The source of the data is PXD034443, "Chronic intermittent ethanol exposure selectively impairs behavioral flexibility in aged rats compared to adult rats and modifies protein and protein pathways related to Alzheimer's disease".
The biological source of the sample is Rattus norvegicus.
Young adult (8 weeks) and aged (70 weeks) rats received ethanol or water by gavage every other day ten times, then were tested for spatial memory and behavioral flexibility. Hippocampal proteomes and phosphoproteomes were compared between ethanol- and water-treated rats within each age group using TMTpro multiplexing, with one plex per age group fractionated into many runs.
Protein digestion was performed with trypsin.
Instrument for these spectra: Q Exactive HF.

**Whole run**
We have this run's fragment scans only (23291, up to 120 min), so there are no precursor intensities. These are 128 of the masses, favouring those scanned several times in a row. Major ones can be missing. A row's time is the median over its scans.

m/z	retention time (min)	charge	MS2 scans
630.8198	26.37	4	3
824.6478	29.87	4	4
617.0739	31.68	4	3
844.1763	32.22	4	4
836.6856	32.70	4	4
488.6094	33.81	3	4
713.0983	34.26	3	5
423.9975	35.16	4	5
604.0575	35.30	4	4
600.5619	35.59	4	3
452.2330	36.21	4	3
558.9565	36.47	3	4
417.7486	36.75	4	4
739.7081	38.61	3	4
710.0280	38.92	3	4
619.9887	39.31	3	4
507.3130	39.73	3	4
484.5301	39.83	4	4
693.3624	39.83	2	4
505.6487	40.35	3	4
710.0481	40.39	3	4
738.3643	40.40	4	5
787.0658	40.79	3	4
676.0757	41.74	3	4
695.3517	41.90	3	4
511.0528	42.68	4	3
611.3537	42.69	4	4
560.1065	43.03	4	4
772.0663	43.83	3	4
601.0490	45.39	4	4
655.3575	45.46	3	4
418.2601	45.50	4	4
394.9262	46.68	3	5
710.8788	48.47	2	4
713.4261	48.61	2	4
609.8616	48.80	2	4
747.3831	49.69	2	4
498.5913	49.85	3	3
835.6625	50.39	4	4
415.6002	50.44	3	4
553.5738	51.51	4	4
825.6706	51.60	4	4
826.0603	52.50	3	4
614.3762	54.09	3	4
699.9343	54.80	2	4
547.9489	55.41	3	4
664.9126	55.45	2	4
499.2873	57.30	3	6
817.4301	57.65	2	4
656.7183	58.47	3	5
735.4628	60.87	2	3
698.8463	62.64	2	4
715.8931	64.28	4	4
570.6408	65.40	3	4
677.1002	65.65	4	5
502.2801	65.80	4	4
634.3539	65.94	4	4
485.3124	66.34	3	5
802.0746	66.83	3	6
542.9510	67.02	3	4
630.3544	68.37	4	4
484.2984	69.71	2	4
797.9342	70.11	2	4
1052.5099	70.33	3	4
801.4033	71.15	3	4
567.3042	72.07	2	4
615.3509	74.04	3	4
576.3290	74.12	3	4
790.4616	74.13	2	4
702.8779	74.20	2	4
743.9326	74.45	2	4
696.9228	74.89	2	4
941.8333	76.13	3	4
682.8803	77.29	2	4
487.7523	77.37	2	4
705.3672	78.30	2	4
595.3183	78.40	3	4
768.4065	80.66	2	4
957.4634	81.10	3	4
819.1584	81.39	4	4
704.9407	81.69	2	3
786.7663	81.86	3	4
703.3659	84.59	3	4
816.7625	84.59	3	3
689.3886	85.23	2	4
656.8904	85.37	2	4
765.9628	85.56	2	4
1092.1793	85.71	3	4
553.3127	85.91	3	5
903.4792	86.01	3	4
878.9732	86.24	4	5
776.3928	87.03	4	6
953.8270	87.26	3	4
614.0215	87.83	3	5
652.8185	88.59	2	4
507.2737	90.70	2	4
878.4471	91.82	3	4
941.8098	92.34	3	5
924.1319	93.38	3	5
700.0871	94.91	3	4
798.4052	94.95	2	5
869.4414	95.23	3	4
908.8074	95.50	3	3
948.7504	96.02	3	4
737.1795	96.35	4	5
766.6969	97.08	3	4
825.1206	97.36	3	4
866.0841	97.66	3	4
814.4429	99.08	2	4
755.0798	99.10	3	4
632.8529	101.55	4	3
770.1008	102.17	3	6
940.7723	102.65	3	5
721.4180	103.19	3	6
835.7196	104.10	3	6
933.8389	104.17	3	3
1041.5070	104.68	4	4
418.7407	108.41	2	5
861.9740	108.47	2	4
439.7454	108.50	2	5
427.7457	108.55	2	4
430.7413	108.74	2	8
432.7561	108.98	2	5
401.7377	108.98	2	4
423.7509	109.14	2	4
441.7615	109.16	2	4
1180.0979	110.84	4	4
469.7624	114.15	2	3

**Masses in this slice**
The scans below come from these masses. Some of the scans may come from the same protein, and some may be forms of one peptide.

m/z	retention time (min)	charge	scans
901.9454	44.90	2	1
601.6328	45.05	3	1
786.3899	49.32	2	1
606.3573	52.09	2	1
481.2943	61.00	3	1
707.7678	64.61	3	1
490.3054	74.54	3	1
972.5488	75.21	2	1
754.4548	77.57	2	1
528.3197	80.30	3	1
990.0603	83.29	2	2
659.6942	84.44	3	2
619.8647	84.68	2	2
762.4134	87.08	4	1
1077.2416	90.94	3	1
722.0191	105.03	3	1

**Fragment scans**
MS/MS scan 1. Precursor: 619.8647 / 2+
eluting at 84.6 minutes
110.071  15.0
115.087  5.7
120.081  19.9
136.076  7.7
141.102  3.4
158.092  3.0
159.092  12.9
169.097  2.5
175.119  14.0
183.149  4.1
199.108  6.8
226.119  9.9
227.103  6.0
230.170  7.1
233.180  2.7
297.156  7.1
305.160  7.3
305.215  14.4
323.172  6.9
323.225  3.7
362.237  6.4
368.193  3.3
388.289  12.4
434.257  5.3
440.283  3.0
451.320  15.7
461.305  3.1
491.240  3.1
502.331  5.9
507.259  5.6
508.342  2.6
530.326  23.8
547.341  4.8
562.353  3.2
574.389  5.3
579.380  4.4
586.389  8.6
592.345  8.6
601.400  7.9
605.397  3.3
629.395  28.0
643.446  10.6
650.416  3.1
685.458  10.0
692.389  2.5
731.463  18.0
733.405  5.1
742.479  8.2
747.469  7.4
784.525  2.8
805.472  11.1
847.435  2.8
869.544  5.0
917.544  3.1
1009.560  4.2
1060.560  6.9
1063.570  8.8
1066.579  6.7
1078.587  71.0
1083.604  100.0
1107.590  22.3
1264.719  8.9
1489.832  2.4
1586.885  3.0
Assigned peaks: 175.119 y1 | 692.389 y5 | 805.472 y6 | 434.257 b1 | 547.341 b2 | 731.463 b4 | 917.544 b5 | 158.092 y1-NH3 | 305.160 y2-NH3 | 491.240 y3-NH3 | 120.081 Imm-F | 159.092 Imm-W | 305.215 cleaved tag
Peptide call: [+304.2071]-EIALWFR (98%)
Source protein: Nucleoside diphosphate kinase (Nme3, A6HCY6)

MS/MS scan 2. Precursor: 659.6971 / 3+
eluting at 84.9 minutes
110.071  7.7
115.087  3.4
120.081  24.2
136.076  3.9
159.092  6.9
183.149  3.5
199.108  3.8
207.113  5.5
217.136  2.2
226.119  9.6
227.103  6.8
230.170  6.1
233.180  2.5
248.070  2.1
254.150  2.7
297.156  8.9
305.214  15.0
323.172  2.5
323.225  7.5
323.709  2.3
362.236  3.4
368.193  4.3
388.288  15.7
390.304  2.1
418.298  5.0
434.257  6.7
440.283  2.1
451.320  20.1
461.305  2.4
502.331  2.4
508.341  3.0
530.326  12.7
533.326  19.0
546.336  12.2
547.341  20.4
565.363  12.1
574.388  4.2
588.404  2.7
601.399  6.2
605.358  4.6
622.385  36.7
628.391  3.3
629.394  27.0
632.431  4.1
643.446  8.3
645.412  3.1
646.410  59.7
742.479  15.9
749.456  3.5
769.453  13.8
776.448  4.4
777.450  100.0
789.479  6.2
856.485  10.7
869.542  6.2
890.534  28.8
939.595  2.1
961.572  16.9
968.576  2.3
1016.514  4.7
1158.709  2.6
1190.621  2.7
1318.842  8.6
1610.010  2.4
Assigned peaks: 451.320 y1 | 565.363 y2 | 622.385 y3 | 769.453 y4 | 856.485 y5 | 1016.514 y6 | 434.257 b1 | 533.326 b2 | 646.410 b3 | 777.450 b4 | 890.534 b5 | 961.572 b6 | 605.358 y3-NH3 | 1190.621 b8-H2O | 749.456 a4 | 248.070 internal C[+57.0215]S | 120.081 Imm-F | 305.214 cleaved tag
Peptide call: [+304.2071]-EVIMLAC[+57.0215]SFGNK[+304.2071] (99%)
Source protein: Thyrotropin-releasing hormone-degrading ectoenzyme (Trhde, Q10836)

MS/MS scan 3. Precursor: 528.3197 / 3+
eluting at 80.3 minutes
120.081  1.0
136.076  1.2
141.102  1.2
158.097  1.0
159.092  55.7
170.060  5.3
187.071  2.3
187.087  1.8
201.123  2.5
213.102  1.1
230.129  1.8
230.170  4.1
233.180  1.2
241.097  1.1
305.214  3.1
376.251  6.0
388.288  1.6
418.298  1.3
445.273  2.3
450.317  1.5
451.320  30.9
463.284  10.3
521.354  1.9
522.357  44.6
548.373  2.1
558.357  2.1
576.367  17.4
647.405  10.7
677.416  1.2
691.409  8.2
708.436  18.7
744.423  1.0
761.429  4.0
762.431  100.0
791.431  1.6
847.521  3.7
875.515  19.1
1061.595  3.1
Assigned peaks: 451.320 y1 | 522.357 y2 | 708.436 y3 | 376.251 b1 | 463.284 b2 | 576.367 b3 | 647.405 b4 | 762.431 b5 | 875.515 b6 | 1061.595 b7 | 691.409 y3-NH3 | 445.273 b2-H2O | 558.357 b3-H2O | 744.423 b5-H2O | 548.373 a3 | 847.521 a6 | 187.071 internal AD | 201.123 internal SL | 159.092 Imm-W | 305.214 cleaved tag
Peptide call: [+304.2071]-ASLADIWAK[+304.2071] (99%)
Source protein: 7-dehydrocholesterol reductase (Dhcr7, Q9Z2Z8)

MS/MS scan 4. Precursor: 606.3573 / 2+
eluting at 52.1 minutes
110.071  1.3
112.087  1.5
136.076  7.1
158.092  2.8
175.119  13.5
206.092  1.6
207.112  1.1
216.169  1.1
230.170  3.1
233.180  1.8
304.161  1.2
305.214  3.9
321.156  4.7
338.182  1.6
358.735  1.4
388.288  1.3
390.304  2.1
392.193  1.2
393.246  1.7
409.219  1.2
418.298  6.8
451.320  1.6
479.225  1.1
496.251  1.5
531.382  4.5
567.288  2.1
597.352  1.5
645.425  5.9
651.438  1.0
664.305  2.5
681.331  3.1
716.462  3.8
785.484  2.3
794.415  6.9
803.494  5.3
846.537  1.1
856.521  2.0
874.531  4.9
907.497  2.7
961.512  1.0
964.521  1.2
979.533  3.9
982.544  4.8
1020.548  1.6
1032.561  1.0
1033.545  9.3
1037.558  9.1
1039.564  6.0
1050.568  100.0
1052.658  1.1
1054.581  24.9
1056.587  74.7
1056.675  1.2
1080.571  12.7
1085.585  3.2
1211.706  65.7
Assigned peaks: 175.119 y1 | 338.182 y2 | 409.219 y3 | 496.251 y4 | 567.288 y5 | 681.331 y6 | 794.415 y7 | 418.298 b1 | 531.382 b2 | 645.425 b3 | 716.462 b4 | 803.494 b5 | 874.531 b6 | 158.092 y1-NH3 | 321.156 y2-NH3 | 392.193 y3-NH3 | 479.225 y4-NH3 | 664.305 y6-NH3 | 785.484 b5-H2O | 856.521 b6-H2O | 390.304 a1 | 846.537 a6 | 597.352 parent-H2O^2 | 1211.706 parent | 112.087 Imm-R-NH3 | 136.076 Imm-Y | 305.214 cleaved tag
Peptide call: [+304.2071]-LLNASAYR (99%)
Source protein: ARF GTPase-activating protein GIT1 (Git1, Q9Z272)

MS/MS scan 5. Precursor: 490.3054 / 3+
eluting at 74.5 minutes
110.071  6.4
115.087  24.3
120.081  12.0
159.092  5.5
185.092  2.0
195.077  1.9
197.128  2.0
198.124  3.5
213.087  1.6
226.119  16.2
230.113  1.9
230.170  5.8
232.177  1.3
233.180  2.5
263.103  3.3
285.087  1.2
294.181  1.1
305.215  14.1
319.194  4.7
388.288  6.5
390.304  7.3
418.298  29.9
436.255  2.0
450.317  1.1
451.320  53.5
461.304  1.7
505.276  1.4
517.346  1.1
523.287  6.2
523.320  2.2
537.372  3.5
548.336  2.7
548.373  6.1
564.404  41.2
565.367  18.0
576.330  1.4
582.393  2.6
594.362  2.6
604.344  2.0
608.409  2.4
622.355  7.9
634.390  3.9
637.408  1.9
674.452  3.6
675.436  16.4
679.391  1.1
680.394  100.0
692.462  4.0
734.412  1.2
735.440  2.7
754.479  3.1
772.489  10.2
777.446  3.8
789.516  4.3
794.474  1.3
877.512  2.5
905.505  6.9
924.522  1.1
Assigned peaks: 451.320 y1 | 564.404 y2 | 692.462 y3 | 789.516 y4 | 418.298 b1 | 565.367 b2 | 680.394 b3 | 777.446 b4 | 905.505 b5 | 674.452 y3-H2O | 675.436 y3-NH3 | 772.489 y4-NH3 | 390.304 a1 | 537.372 a2 | 877.512 a5 | 185.092 internal DP-CO | 198.124 internal PQ-CO | 213.087 internal DP | 226.119 internal PQ | 263.103 internal FD | 120.081 Imm-F | 305.215 cleaved tag
Peptide call: [+304.2071]-LFDPQLK[+304.2071] (99%)
Source protein: Protein transport protein sec16 (Sec16a, A0A8I5ZTA3)

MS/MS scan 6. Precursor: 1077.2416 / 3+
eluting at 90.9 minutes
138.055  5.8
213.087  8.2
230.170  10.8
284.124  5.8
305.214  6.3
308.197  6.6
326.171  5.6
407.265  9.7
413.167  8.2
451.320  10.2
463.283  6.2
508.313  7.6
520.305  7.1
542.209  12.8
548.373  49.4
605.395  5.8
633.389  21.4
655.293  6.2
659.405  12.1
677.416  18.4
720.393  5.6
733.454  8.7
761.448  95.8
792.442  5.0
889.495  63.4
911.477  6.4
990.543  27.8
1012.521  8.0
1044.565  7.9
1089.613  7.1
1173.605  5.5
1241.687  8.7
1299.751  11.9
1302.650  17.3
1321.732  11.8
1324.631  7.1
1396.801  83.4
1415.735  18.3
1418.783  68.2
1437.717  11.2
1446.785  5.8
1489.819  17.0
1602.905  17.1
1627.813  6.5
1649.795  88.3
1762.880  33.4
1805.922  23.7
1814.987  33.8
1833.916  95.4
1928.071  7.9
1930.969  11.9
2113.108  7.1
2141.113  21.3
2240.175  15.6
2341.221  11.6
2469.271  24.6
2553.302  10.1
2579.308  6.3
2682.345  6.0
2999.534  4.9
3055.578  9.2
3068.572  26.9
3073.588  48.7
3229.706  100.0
Assigned peaks: 451.320 y1 | 548.373 y2 | 677.416 y3 | 792.442 y4 | 889.495 y5 | 990.543 y6 | 1089.613 y7 | 1299.751 y9 | 1396.801 y10 | 1814.987 y14 | 1928.071 y15 | 2469.271 y20 | 463.283 b2 | 520.305 b3 | 633.389 b4 | 761.448 b5 | 1044.565 b8 | 1173.605 b9 | 1302.650 b10 | 1415.735 b11 | 1649.795 b13 | 1762.880 b14 | 1833.916 b15 | 1930.969 b16 | 2141.113 b18 | 2240.175 b19 | 2341.221 b20 | 2553.302 b22 | 2682.345 b23 | 659.405 y3-H2O | 2579.308 y21-H2O | 605.395 a4 | 733.454 a5 | 1805.922 a15 | 2113.108 a18 | 3229.706 parent | 213.087 internal PD | 284.124 internal PGE | 308.197 internal PPL | 407.265 internal PPLV | 413.167 internal PGEE | 508.313 internal PPLVT | 542.209 internal PGEEE | 655.293 internal PGEEEL | 305.214 cleaved tag
Peptide call: [+304.2071]-GTGLQPGEEELPDIAPPLVTPDEPK[+304.2071] with a sodium ion in place of a proton (+21.982 Da) (unlocalised) (90%)
Source protein: Ubiquitin carboxyl-terminal hydrolase (Usp5, A6ILL7)

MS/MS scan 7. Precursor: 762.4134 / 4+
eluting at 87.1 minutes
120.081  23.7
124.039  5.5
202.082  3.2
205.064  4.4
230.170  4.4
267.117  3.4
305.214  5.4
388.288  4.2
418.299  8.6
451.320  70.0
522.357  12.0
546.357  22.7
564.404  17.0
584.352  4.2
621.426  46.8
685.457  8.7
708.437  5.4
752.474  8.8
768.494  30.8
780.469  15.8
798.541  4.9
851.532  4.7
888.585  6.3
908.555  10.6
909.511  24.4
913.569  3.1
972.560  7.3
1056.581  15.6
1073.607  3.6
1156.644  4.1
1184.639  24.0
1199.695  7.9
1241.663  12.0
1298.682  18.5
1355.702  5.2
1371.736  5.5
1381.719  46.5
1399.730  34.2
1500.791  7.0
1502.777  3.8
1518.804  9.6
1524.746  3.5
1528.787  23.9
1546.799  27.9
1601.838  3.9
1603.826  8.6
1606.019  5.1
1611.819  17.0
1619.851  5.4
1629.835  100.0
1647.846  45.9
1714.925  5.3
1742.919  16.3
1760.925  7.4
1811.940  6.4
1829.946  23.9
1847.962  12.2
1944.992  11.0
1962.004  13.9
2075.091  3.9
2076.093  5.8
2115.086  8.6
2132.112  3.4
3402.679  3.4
Assigned peaks: 451.320 y1 | 564.404 y2 | 621.426 y3 | 768.494 y4 | 972.560 y6 | 418.299 b1 | 546.357 b2 | 780.469 b4 | 909.511 b5 | 1056.581 b6 | 1184.639 b7 | 1241.663 b8 | 1298.682 b9 | 1399.730 b10 | 1546.799 b11 | 1647.846 b12 | 1760.925 b13 | 1847.962 b14 | 1962.004 b15 | 2075.091 b16 | 2132.112 b17 | 851.532 y5-CH4SO | 908.555 y6-CH4SO | 1381.719 b10-H2O | 1528.787 b11-H2O | 1629.835 b12-H2O | 1742.919 b13-H2O | 1829.946 b14-H2O | 1944.992 b15-NH3 | 2115.086 b17-NH3 | 752.474 a4 | 1156.644 a7 | 1371.736 a10 | 1518.804 a11 | 1619.851 a12 | 202.082 internal SN | 205.064 internal GM[+15.9949] | 120.081 Imm-F | 305.214 cleaved tag | 2076.093 b16 isotope
Peptide call: [+304.2071]-LQPHEFQGGTFTISNLGM[+15.9949]FGIK[+304.2071] (99%)
Source protein: Dihydrolipoyllysine-residue acetyltransferase component of pyruvate dehydrogenase complex, mitochondrial (Dlat, P08461)

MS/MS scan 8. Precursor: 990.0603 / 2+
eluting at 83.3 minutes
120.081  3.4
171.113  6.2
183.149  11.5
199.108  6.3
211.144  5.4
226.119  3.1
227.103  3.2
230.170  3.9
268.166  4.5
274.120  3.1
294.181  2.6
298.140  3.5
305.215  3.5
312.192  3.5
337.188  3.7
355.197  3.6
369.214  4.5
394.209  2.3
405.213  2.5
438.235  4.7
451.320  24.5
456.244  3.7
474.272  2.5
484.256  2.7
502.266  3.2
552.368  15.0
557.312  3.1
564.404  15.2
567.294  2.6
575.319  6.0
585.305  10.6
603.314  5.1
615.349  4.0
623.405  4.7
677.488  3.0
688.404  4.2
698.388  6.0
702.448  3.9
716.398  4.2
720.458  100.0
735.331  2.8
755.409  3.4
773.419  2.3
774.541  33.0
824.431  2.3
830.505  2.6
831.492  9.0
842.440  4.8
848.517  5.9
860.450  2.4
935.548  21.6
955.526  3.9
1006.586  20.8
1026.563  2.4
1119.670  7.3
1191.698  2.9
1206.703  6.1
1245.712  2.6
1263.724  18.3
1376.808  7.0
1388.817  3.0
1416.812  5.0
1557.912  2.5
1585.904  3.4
Assigned peaks: 451.320 y1 | 552.368 y2 | 623.405 y3 | 720.458 y4 | 848.517 y5 | 935.548 y6 | 1006.586 y7 | 1119.670 y8 | 1206.703 y9 | 1263.724 y10 | 1376.808 y11 | 199.108 b2 | 312.192 b3 | 369.214 b4 | 456.244 b5 | 603.314 b6 | 716.398 b7 | 773.419 b8 | 860.450 b9 | 702.448 y4-H2O | 830.505 y5-H2O | 831.492 y5-NH3 | 1245.712 y10-H2O | 294.181 b3-H2O | 438.235 b5-H2O | 585.305 b6-H2O | 698.388 b7-H2O | 755.409 b8-H2O | 842.440 b9-H2O | 955.526 b10-H2O | 1026.563 b11-H2O | 171.113 a2 | 575.319 a6 | 688.404 a7 | 183.149 internal PI-CO | 211.144 internal PI | 226.119 internal QP | 268.166 internal PIG | 355.197 internal PIGS | 405.213 internal IGSF | 502.266 internal PIGSF | 615.349 internal PIGSFL | 120.081 Imm-F | 305.215 cleaved tag
Peptide call: TPIGSFLGSLASQPATK[+304.2071] (99%)
Source protein: Acetyl-CoA acetyltransferase, mitochondrial (Acat1, P17764)

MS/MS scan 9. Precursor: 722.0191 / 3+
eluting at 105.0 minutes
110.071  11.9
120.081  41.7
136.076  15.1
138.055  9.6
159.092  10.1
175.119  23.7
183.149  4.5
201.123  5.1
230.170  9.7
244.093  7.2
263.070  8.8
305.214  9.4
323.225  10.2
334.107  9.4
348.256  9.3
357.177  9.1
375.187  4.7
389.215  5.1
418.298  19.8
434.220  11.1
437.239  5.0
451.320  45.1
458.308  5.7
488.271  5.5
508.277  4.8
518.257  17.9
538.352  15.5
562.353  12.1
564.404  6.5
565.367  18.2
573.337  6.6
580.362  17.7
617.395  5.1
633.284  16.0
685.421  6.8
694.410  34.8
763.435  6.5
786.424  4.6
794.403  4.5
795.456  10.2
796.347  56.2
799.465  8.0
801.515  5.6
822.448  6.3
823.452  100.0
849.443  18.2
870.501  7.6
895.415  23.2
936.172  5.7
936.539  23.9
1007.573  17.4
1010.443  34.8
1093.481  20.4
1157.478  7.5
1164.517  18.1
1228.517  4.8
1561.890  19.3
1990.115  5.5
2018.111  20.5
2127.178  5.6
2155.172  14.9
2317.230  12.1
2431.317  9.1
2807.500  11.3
Assigned peaks: 175.119 y1 | 389.215 y3 | 518.257 y4 | 633.284 y5 | 796.347 y6 | 895.415 y7 | 1010.443 y8 | 1157.478 y9 | 1228.517 y10 | 418.298 b1 | 565.367 b2 | 694.410 b3 | 823.452 b4 | 936.539 b5 | 1007.573 b6 | 1093.481 y9-CH4SO | 1164.517 y10-CH4SO | 795.456 a4 | 263.070 internal M[+15.9949]D | 334.107 internal AM[+15.9949]D | 120.081 Imm-F | 136.076 Imm-Y | 305.214 cleaved tag
Peptide call: [+304.2071]-LFEELAM[+15.9949]DVYDEVDR (99%)
Source protein: ARF GTPase-activating protein GIT1 (Git1, Q9Z272) (or a close relative)

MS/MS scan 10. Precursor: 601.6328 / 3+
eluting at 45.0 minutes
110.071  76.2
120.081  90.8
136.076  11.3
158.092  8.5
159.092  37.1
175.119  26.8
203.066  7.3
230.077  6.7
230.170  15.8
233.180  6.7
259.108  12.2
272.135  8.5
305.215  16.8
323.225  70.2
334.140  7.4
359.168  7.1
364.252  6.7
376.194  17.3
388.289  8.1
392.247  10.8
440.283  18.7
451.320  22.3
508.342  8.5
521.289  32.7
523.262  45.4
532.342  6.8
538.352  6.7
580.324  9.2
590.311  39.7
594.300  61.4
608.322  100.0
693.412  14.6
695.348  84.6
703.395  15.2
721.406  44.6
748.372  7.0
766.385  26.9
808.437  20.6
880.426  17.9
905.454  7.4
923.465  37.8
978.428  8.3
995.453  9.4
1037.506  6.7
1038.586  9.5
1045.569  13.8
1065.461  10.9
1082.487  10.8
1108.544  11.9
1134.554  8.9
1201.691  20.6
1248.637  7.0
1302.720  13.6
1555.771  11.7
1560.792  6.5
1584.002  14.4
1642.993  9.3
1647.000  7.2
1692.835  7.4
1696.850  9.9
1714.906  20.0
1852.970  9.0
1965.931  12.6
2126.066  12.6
Assigned peaks: 175.119 y1 | 376.194 y3 | 523.262 y4 | 594.300 y5 | 695.348 y6 | 766.385 y7 | 880.426 y8 | 995.453 y9 | 1082.487 y10 | 392.247 b1 | 521.289 b2 | 608.322 b3 | 721.406 b4 | 808.437 b5 | 923.465 b6 | 1037.506 b7 | 1108.544 b8 | 158.092 y1-NH3 | 272.135 y2-NH3 | 359.168 y3-NH3 | 748.372 y7-H2O | 978.428 y9-NH3 | 1065.461 y10-NH3 | 590.311 b3-H2O | 703.395 b4-H2O | 905.454 b6-H2O | 364.252 a1 | 580.324 a3 | 693.412 a4 | 203.066 internal SD | 230.077 internal DN | 120.081 Imm-F | 305.215 cleaved tag
Peptide call: [+304.2071]-SESLSDNATAFSNR (99%)
Source protein: Vesicle-associated membrane protein 4 (Vamp4, A0ABK0M2V9)

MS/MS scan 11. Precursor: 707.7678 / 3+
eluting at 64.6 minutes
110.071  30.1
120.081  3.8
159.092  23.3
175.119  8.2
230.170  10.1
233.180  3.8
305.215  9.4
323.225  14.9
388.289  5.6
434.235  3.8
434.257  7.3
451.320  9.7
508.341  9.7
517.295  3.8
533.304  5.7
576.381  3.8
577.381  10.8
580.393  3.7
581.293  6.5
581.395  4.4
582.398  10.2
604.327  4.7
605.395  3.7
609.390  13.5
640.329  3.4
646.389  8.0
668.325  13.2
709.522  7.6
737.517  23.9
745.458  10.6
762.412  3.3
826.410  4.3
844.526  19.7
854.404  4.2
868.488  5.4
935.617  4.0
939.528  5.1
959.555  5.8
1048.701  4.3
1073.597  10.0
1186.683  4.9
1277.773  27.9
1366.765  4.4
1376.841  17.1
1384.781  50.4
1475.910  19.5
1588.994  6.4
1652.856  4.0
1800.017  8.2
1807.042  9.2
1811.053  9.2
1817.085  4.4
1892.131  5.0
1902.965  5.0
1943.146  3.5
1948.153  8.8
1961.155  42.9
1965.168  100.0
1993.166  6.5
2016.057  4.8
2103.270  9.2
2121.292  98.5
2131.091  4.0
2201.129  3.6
Assigned peaks: 175.119 y1 | 434.235 y4 | 533.304 y5 | 646.389 y6 | 745.458 y7 | 844.526 y8 | 959.555 y9 | 1073.597 y10 | 1186.683 y11 | 1384.781 y13 | 737.517 b1 | 935.617 b3 | 1048.701 b4 | 1277.773 b6 | 1376.841 b7 | 1475.910 b8 | 1588.994 b9 | 1366.765 y13-H2O | 709.522 a1 | 2121.292 parent | 640.329 internal PTLNDV | 305.215 cleaved tag
Peptide call: [+304.2071]-K[+304.2071]PTLNDVVIVSATR (99%)
Source protein: Acetyl-CoA acetyltransferase, mitochondrial (Acat1, P17764)

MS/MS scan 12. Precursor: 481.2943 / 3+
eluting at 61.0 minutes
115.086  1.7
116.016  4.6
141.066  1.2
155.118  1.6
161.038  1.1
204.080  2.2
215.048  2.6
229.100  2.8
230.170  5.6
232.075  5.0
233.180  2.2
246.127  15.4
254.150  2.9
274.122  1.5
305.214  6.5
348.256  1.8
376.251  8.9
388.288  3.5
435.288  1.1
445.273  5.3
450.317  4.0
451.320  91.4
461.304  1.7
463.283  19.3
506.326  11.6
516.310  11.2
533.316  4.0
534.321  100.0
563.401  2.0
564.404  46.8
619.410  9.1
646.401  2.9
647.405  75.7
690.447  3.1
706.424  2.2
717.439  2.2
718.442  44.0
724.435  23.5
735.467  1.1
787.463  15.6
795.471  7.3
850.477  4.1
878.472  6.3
Assigned peaks: 451.320 y1 | 564.404 y2 | 724.435 y3 | 795.471 y4 | 376.251 b1 | 463.283 b2 | 534.321 b3 | 647.405 b4 | 718.442 b5 | 878.472 b6 | 706.424 y3-H2O | 445.273 b2-H2O | 516.310 b3-H2O | 348.256 a1 | 435.288 a2 | 506.326 a3 | 619.410 a4 | 690.447 a5 | 850.477 a6 | 204.080 internal AC[+57.0215]-CO | 232.075 internal AC[+57.0215] | 246.127 internal C[+57.0215]L-CO | 274.122 internal C[+57.0215]L | 305.214 cleaved tag
Peptide call: [+304.2071]-ASALAC[+57.0215]LK[+304.2071] (99%)
Source protein: Dihydrolipoyllysine-residue acetyltransferase component of pyruvate dehydrogenase complex, mitochondrial (Dlat, P08461)

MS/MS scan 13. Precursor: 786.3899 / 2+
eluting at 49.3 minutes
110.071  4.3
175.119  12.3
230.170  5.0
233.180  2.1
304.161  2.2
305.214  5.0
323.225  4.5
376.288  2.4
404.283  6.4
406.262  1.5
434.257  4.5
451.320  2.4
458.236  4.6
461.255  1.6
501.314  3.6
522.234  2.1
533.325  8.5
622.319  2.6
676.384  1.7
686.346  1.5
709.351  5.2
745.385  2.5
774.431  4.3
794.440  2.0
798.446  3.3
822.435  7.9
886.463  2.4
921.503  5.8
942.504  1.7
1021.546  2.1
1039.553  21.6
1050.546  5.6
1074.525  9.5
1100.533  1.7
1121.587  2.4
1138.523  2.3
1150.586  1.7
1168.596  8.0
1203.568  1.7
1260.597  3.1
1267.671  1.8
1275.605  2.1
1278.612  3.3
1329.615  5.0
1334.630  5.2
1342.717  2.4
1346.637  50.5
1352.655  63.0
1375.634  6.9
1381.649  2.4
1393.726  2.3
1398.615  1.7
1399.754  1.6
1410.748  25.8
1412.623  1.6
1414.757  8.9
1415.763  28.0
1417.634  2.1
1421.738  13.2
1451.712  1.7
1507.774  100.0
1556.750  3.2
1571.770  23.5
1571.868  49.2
Assigned peaks: 175.119 y1 | 304.161 y2 | 522.234 y4 | 1138.523 y10 | 434.257 b1 | 622.319 b3 | 709.351 b4 | 822.435 b5 | 921.503 b6 | 1050.546 b7 | 1121.587 b8 | 458.236 y4-CH4SO | 686.346 y6-CH4SO | 886.463 y8-CH4SO | 1074.525 y10-CH4SO | 406.262 a1 | 794.440 a5 | 1571.770 parent | 305.214 cleaved tag
Peptide call: [+304.2071]-EGMSIVEAM[+15.9949]ER (90%)
Source protein: Peptidyl-prolyl cis-trans isomerase A (Ppia, P10111)
Probable second peptide in the scan: [+304.2071]-VEPGSPAEAAALR (2+), giving 501.314 y5 | 533.325 b2 | 774.431 b5 | 798.446 y8 | 942.504 y10 | 1039.553 y11 | 1168.596 y12

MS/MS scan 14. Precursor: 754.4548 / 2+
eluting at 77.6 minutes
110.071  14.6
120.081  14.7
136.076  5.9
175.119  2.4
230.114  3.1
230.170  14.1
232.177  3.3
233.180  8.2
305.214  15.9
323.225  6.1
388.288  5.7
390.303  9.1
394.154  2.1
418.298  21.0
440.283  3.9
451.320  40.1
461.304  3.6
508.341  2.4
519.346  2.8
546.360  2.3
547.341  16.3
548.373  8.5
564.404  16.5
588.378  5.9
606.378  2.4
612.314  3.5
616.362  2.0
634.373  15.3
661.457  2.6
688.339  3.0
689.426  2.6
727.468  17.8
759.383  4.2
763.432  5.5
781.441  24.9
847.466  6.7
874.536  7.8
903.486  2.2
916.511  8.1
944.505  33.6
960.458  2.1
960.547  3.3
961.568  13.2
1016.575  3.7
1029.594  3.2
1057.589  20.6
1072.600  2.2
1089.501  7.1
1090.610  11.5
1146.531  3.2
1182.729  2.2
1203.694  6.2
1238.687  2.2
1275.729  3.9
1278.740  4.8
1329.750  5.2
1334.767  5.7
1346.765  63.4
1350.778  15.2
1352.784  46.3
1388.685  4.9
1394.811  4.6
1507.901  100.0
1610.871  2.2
Assigned peaks: 451.320 y1 | 564.404 y2 | 727.468 y3 | 874.536 y4 | 961.568 y5 | 1090.610 y6 | 418.298 b1 | 547.341 b2 | 634.373 b3 | 781.441 b4 | 944.505 b5 | 1057.589 b6 | 1072.600 y6-H2O | 616.362 b3-H2O | 763.432 b4-H2O | 390.303 a1 | 519.346 a2 | 606.378 a3 | 916.511 a5 | 1029.594 a6 | 1507.901 parent | 120.081 Imm-F | 136.076 Imm-Y | 305.214 cleaved tag
Peptide call: [+304.2071]-LESFYIK[+304.2071] (99%)
Source protein: Beta-hexosaminidase subunit beta (Hexb, Q6AXR4)
Probable second peptide in the scan: [+304.2071]-FC[+57.0215]FSNEFSTFTHK[+304.2071] (3+), giving 588.378 y2 | 612.314 b2 | 689.426 y3 | 759.383 b3 | 960.458 b5 | 1089.501 b6

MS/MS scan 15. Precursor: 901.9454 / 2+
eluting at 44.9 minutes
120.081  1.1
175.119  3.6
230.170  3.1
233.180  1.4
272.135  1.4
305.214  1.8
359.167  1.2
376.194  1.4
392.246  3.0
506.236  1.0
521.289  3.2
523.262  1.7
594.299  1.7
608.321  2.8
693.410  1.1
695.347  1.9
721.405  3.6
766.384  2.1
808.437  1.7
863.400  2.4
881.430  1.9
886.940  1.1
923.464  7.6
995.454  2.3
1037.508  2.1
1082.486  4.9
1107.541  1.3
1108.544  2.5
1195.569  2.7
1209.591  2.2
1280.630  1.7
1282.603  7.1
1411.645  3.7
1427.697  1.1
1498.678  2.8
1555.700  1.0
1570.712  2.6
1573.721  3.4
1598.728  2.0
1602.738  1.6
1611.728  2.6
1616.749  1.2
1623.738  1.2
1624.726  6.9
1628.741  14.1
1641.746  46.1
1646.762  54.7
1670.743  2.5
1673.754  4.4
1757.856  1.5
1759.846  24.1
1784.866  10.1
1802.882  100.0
Same neutral mass as scan 10, at another charge and at about the same time. The peaks in common include scan 10's y1, y3, y4, y5, y6, y7, y9 and y10.
Assigned peaks: 175.119 y1 | 376.194 y3 | 523.262 y4 | 594.299 y5 | 695.347 y6 | 766.384 y7 | 995.454 y9 | 1082.486 y10 | 1195.569 y11 | 1282.603 y12 | 1411.645 y13 | 392.246 b1 | 521.289 b2 | 608.321 b3 | 721.405 b4 | 808.437 b5 | 923.464 b6 | 1037.508 b7 | 1108.544 b8 | 1209.591 b9 | 1280.630 b10 | 1427.697 b11 | 272.135 y2-NH3 | 359.167 y3-NH3 | 506.236 y4-NH3 | 863.400 y8-NH3 | 693.410 a4 | 1802.882 parent | 120.081 Imm-F | 305.214 cleaved tag
Peptide call: [+304.2071]-SESLSDNATAFSNR (99%)
Source protein: Vesicle-associated membrane protein 4 (Vamp4, A0ABK0M2V9)

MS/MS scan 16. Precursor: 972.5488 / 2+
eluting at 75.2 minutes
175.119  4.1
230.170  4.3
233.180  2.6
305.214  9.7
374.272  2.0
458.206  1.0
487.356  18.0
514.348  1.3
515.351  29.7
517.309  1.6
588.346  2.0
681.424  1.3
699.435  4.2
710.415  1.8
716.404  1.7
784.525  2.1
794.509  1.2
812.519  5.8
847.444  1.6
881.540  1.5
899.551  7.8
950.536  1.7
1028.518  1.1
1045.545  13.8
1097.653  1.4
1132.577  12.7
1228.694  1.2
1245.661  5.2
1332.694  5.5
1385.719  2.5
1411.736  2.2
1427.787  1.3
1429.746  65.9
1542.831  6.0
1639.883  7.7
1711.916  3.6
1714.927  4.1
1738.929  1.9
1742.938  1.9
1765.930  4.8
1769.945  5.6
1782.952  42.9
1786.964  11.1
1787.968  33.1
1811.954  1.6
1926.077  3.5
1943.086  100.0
Assigned peaks: 175.119 y1 | 517.309 y5 | 588.346 y6 | 716.404 y7 | 847.444 y8 | 1045.545 y10 | 1132.577 y11 | 1245.661 y12 | 1332.694 y13 | 1429.746 y14 | 1542.831 y15 | 515.351 b2 | 699.435 b4 | 812.519 b5 | 899.551 b6 | 1097.653 b8 | 1228.694 b9 | 1427.787 b11 | 1028.518 y10-NH3 | 1411.736 y14-H2O | 681.424 b4-H2O | 794.509 b5-H2O | 881.540 b6-H2O | 374.272 a1 | 487.356 a2 | 784.525 a5 | 458.206 internal PTMQ | 305.214 cleaved tag
Peptide call: [+304.2071]-PLPSLSPTMQAGTIAR (99%)
Source protein: Dihydrolipoyllysine-residue acetyltransferase component of pyruvate dehydrogenase complex, mitochondrial (Dlat, P08461)

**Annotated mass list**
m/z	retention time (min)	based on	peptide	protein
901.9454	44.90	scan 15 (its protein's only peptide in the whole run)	[+304.2071]-SESLSDNATAFSNR	Vamp4 (rests on one peptide)
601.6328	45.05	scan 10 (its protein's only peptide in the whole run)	[+304.2071]-SESLSDNATAFSNR	Vamp4 (rests on one peptide)
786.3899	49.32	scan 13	[+304.2071]-EGMSIVEAM[+15.9949]ER	Ppia
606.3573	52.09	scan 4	[+304.2071]-LLNASAYR	Git1
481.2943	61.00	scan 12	[+304.2071]-ASALAC[+57.0215]LK[+304.2071]	Dlat
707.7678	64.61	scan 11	[+304.2071]-K[+304.2071]PTLNDVVIVSATR	Acat1
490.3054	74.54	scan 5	[+304.2071]-LFDPQLK[+304.2071]	Sec16a
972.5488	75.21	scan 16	[+304.2071]-PLPSLSPTMQAGTIAR	Dlat
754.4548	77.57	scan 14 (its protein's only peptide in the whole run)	[+304.2071]-LESFYIK[+304.2071]	Hexb (rests on one peptide)
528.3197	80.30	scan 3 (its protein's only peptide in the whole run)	[+304.2071]-ASLADIWAK[+304.2071]	Dhcr7 (rests on one peptide)
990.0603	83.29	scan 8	TPIGSFLGSLASQPATK[+304.2071]	Acat1
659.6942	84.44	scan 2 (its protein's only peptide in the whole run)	[+304.2071]-EVIMLAC[+57.0215]SFGNK[+304.2071]	Trhde (rests on one peptide)
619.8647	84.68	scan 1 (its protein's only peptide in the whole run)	[+304.2071]-EIALWFR	Nme3 (rests on one peptide)
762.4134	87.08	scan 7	[+304.2071]-LQPHEFQGGTFTISNLGM[+15.9949]FGIK[+304.2071]	Dlat
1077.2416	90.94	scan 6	[+304.2071]-GTGLQPGEEELPDIAPPLVTPDEPK[+304.2071] plus a sodium ion in place of a proton (+21.982 Da), site not determined	Usp5
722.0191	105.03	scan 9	[+304.2071]-LFEELAM[+15.9949]DVYDEVDR	Git1 (or a close relative)

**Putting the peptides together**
- Scans 4 and 9: 2 peptides of ARF GTPase-activating protein GIT1 (Git1, Q9Z272). These scans cover residues 284-298 and 713-720 of its 770 residues. 1 of the peptides could also come from a close relative.
- Scans 7, 12 and 16: 3 peptides of Dihydrolipoyllysine-residue acetyltransferase component of pyruvate dehydrogenase complex, mitochondrial (Dlat, P08461). These scans cover residues 86-101, 468-475 and 538-559 of its 632 residues.
- Scans 8 and 11: 2 peptides of Acetyl-CoA acetyltransferase, mitochondrial (Acat1, P17764). These scans cover residues 33-63 of its 424 residues.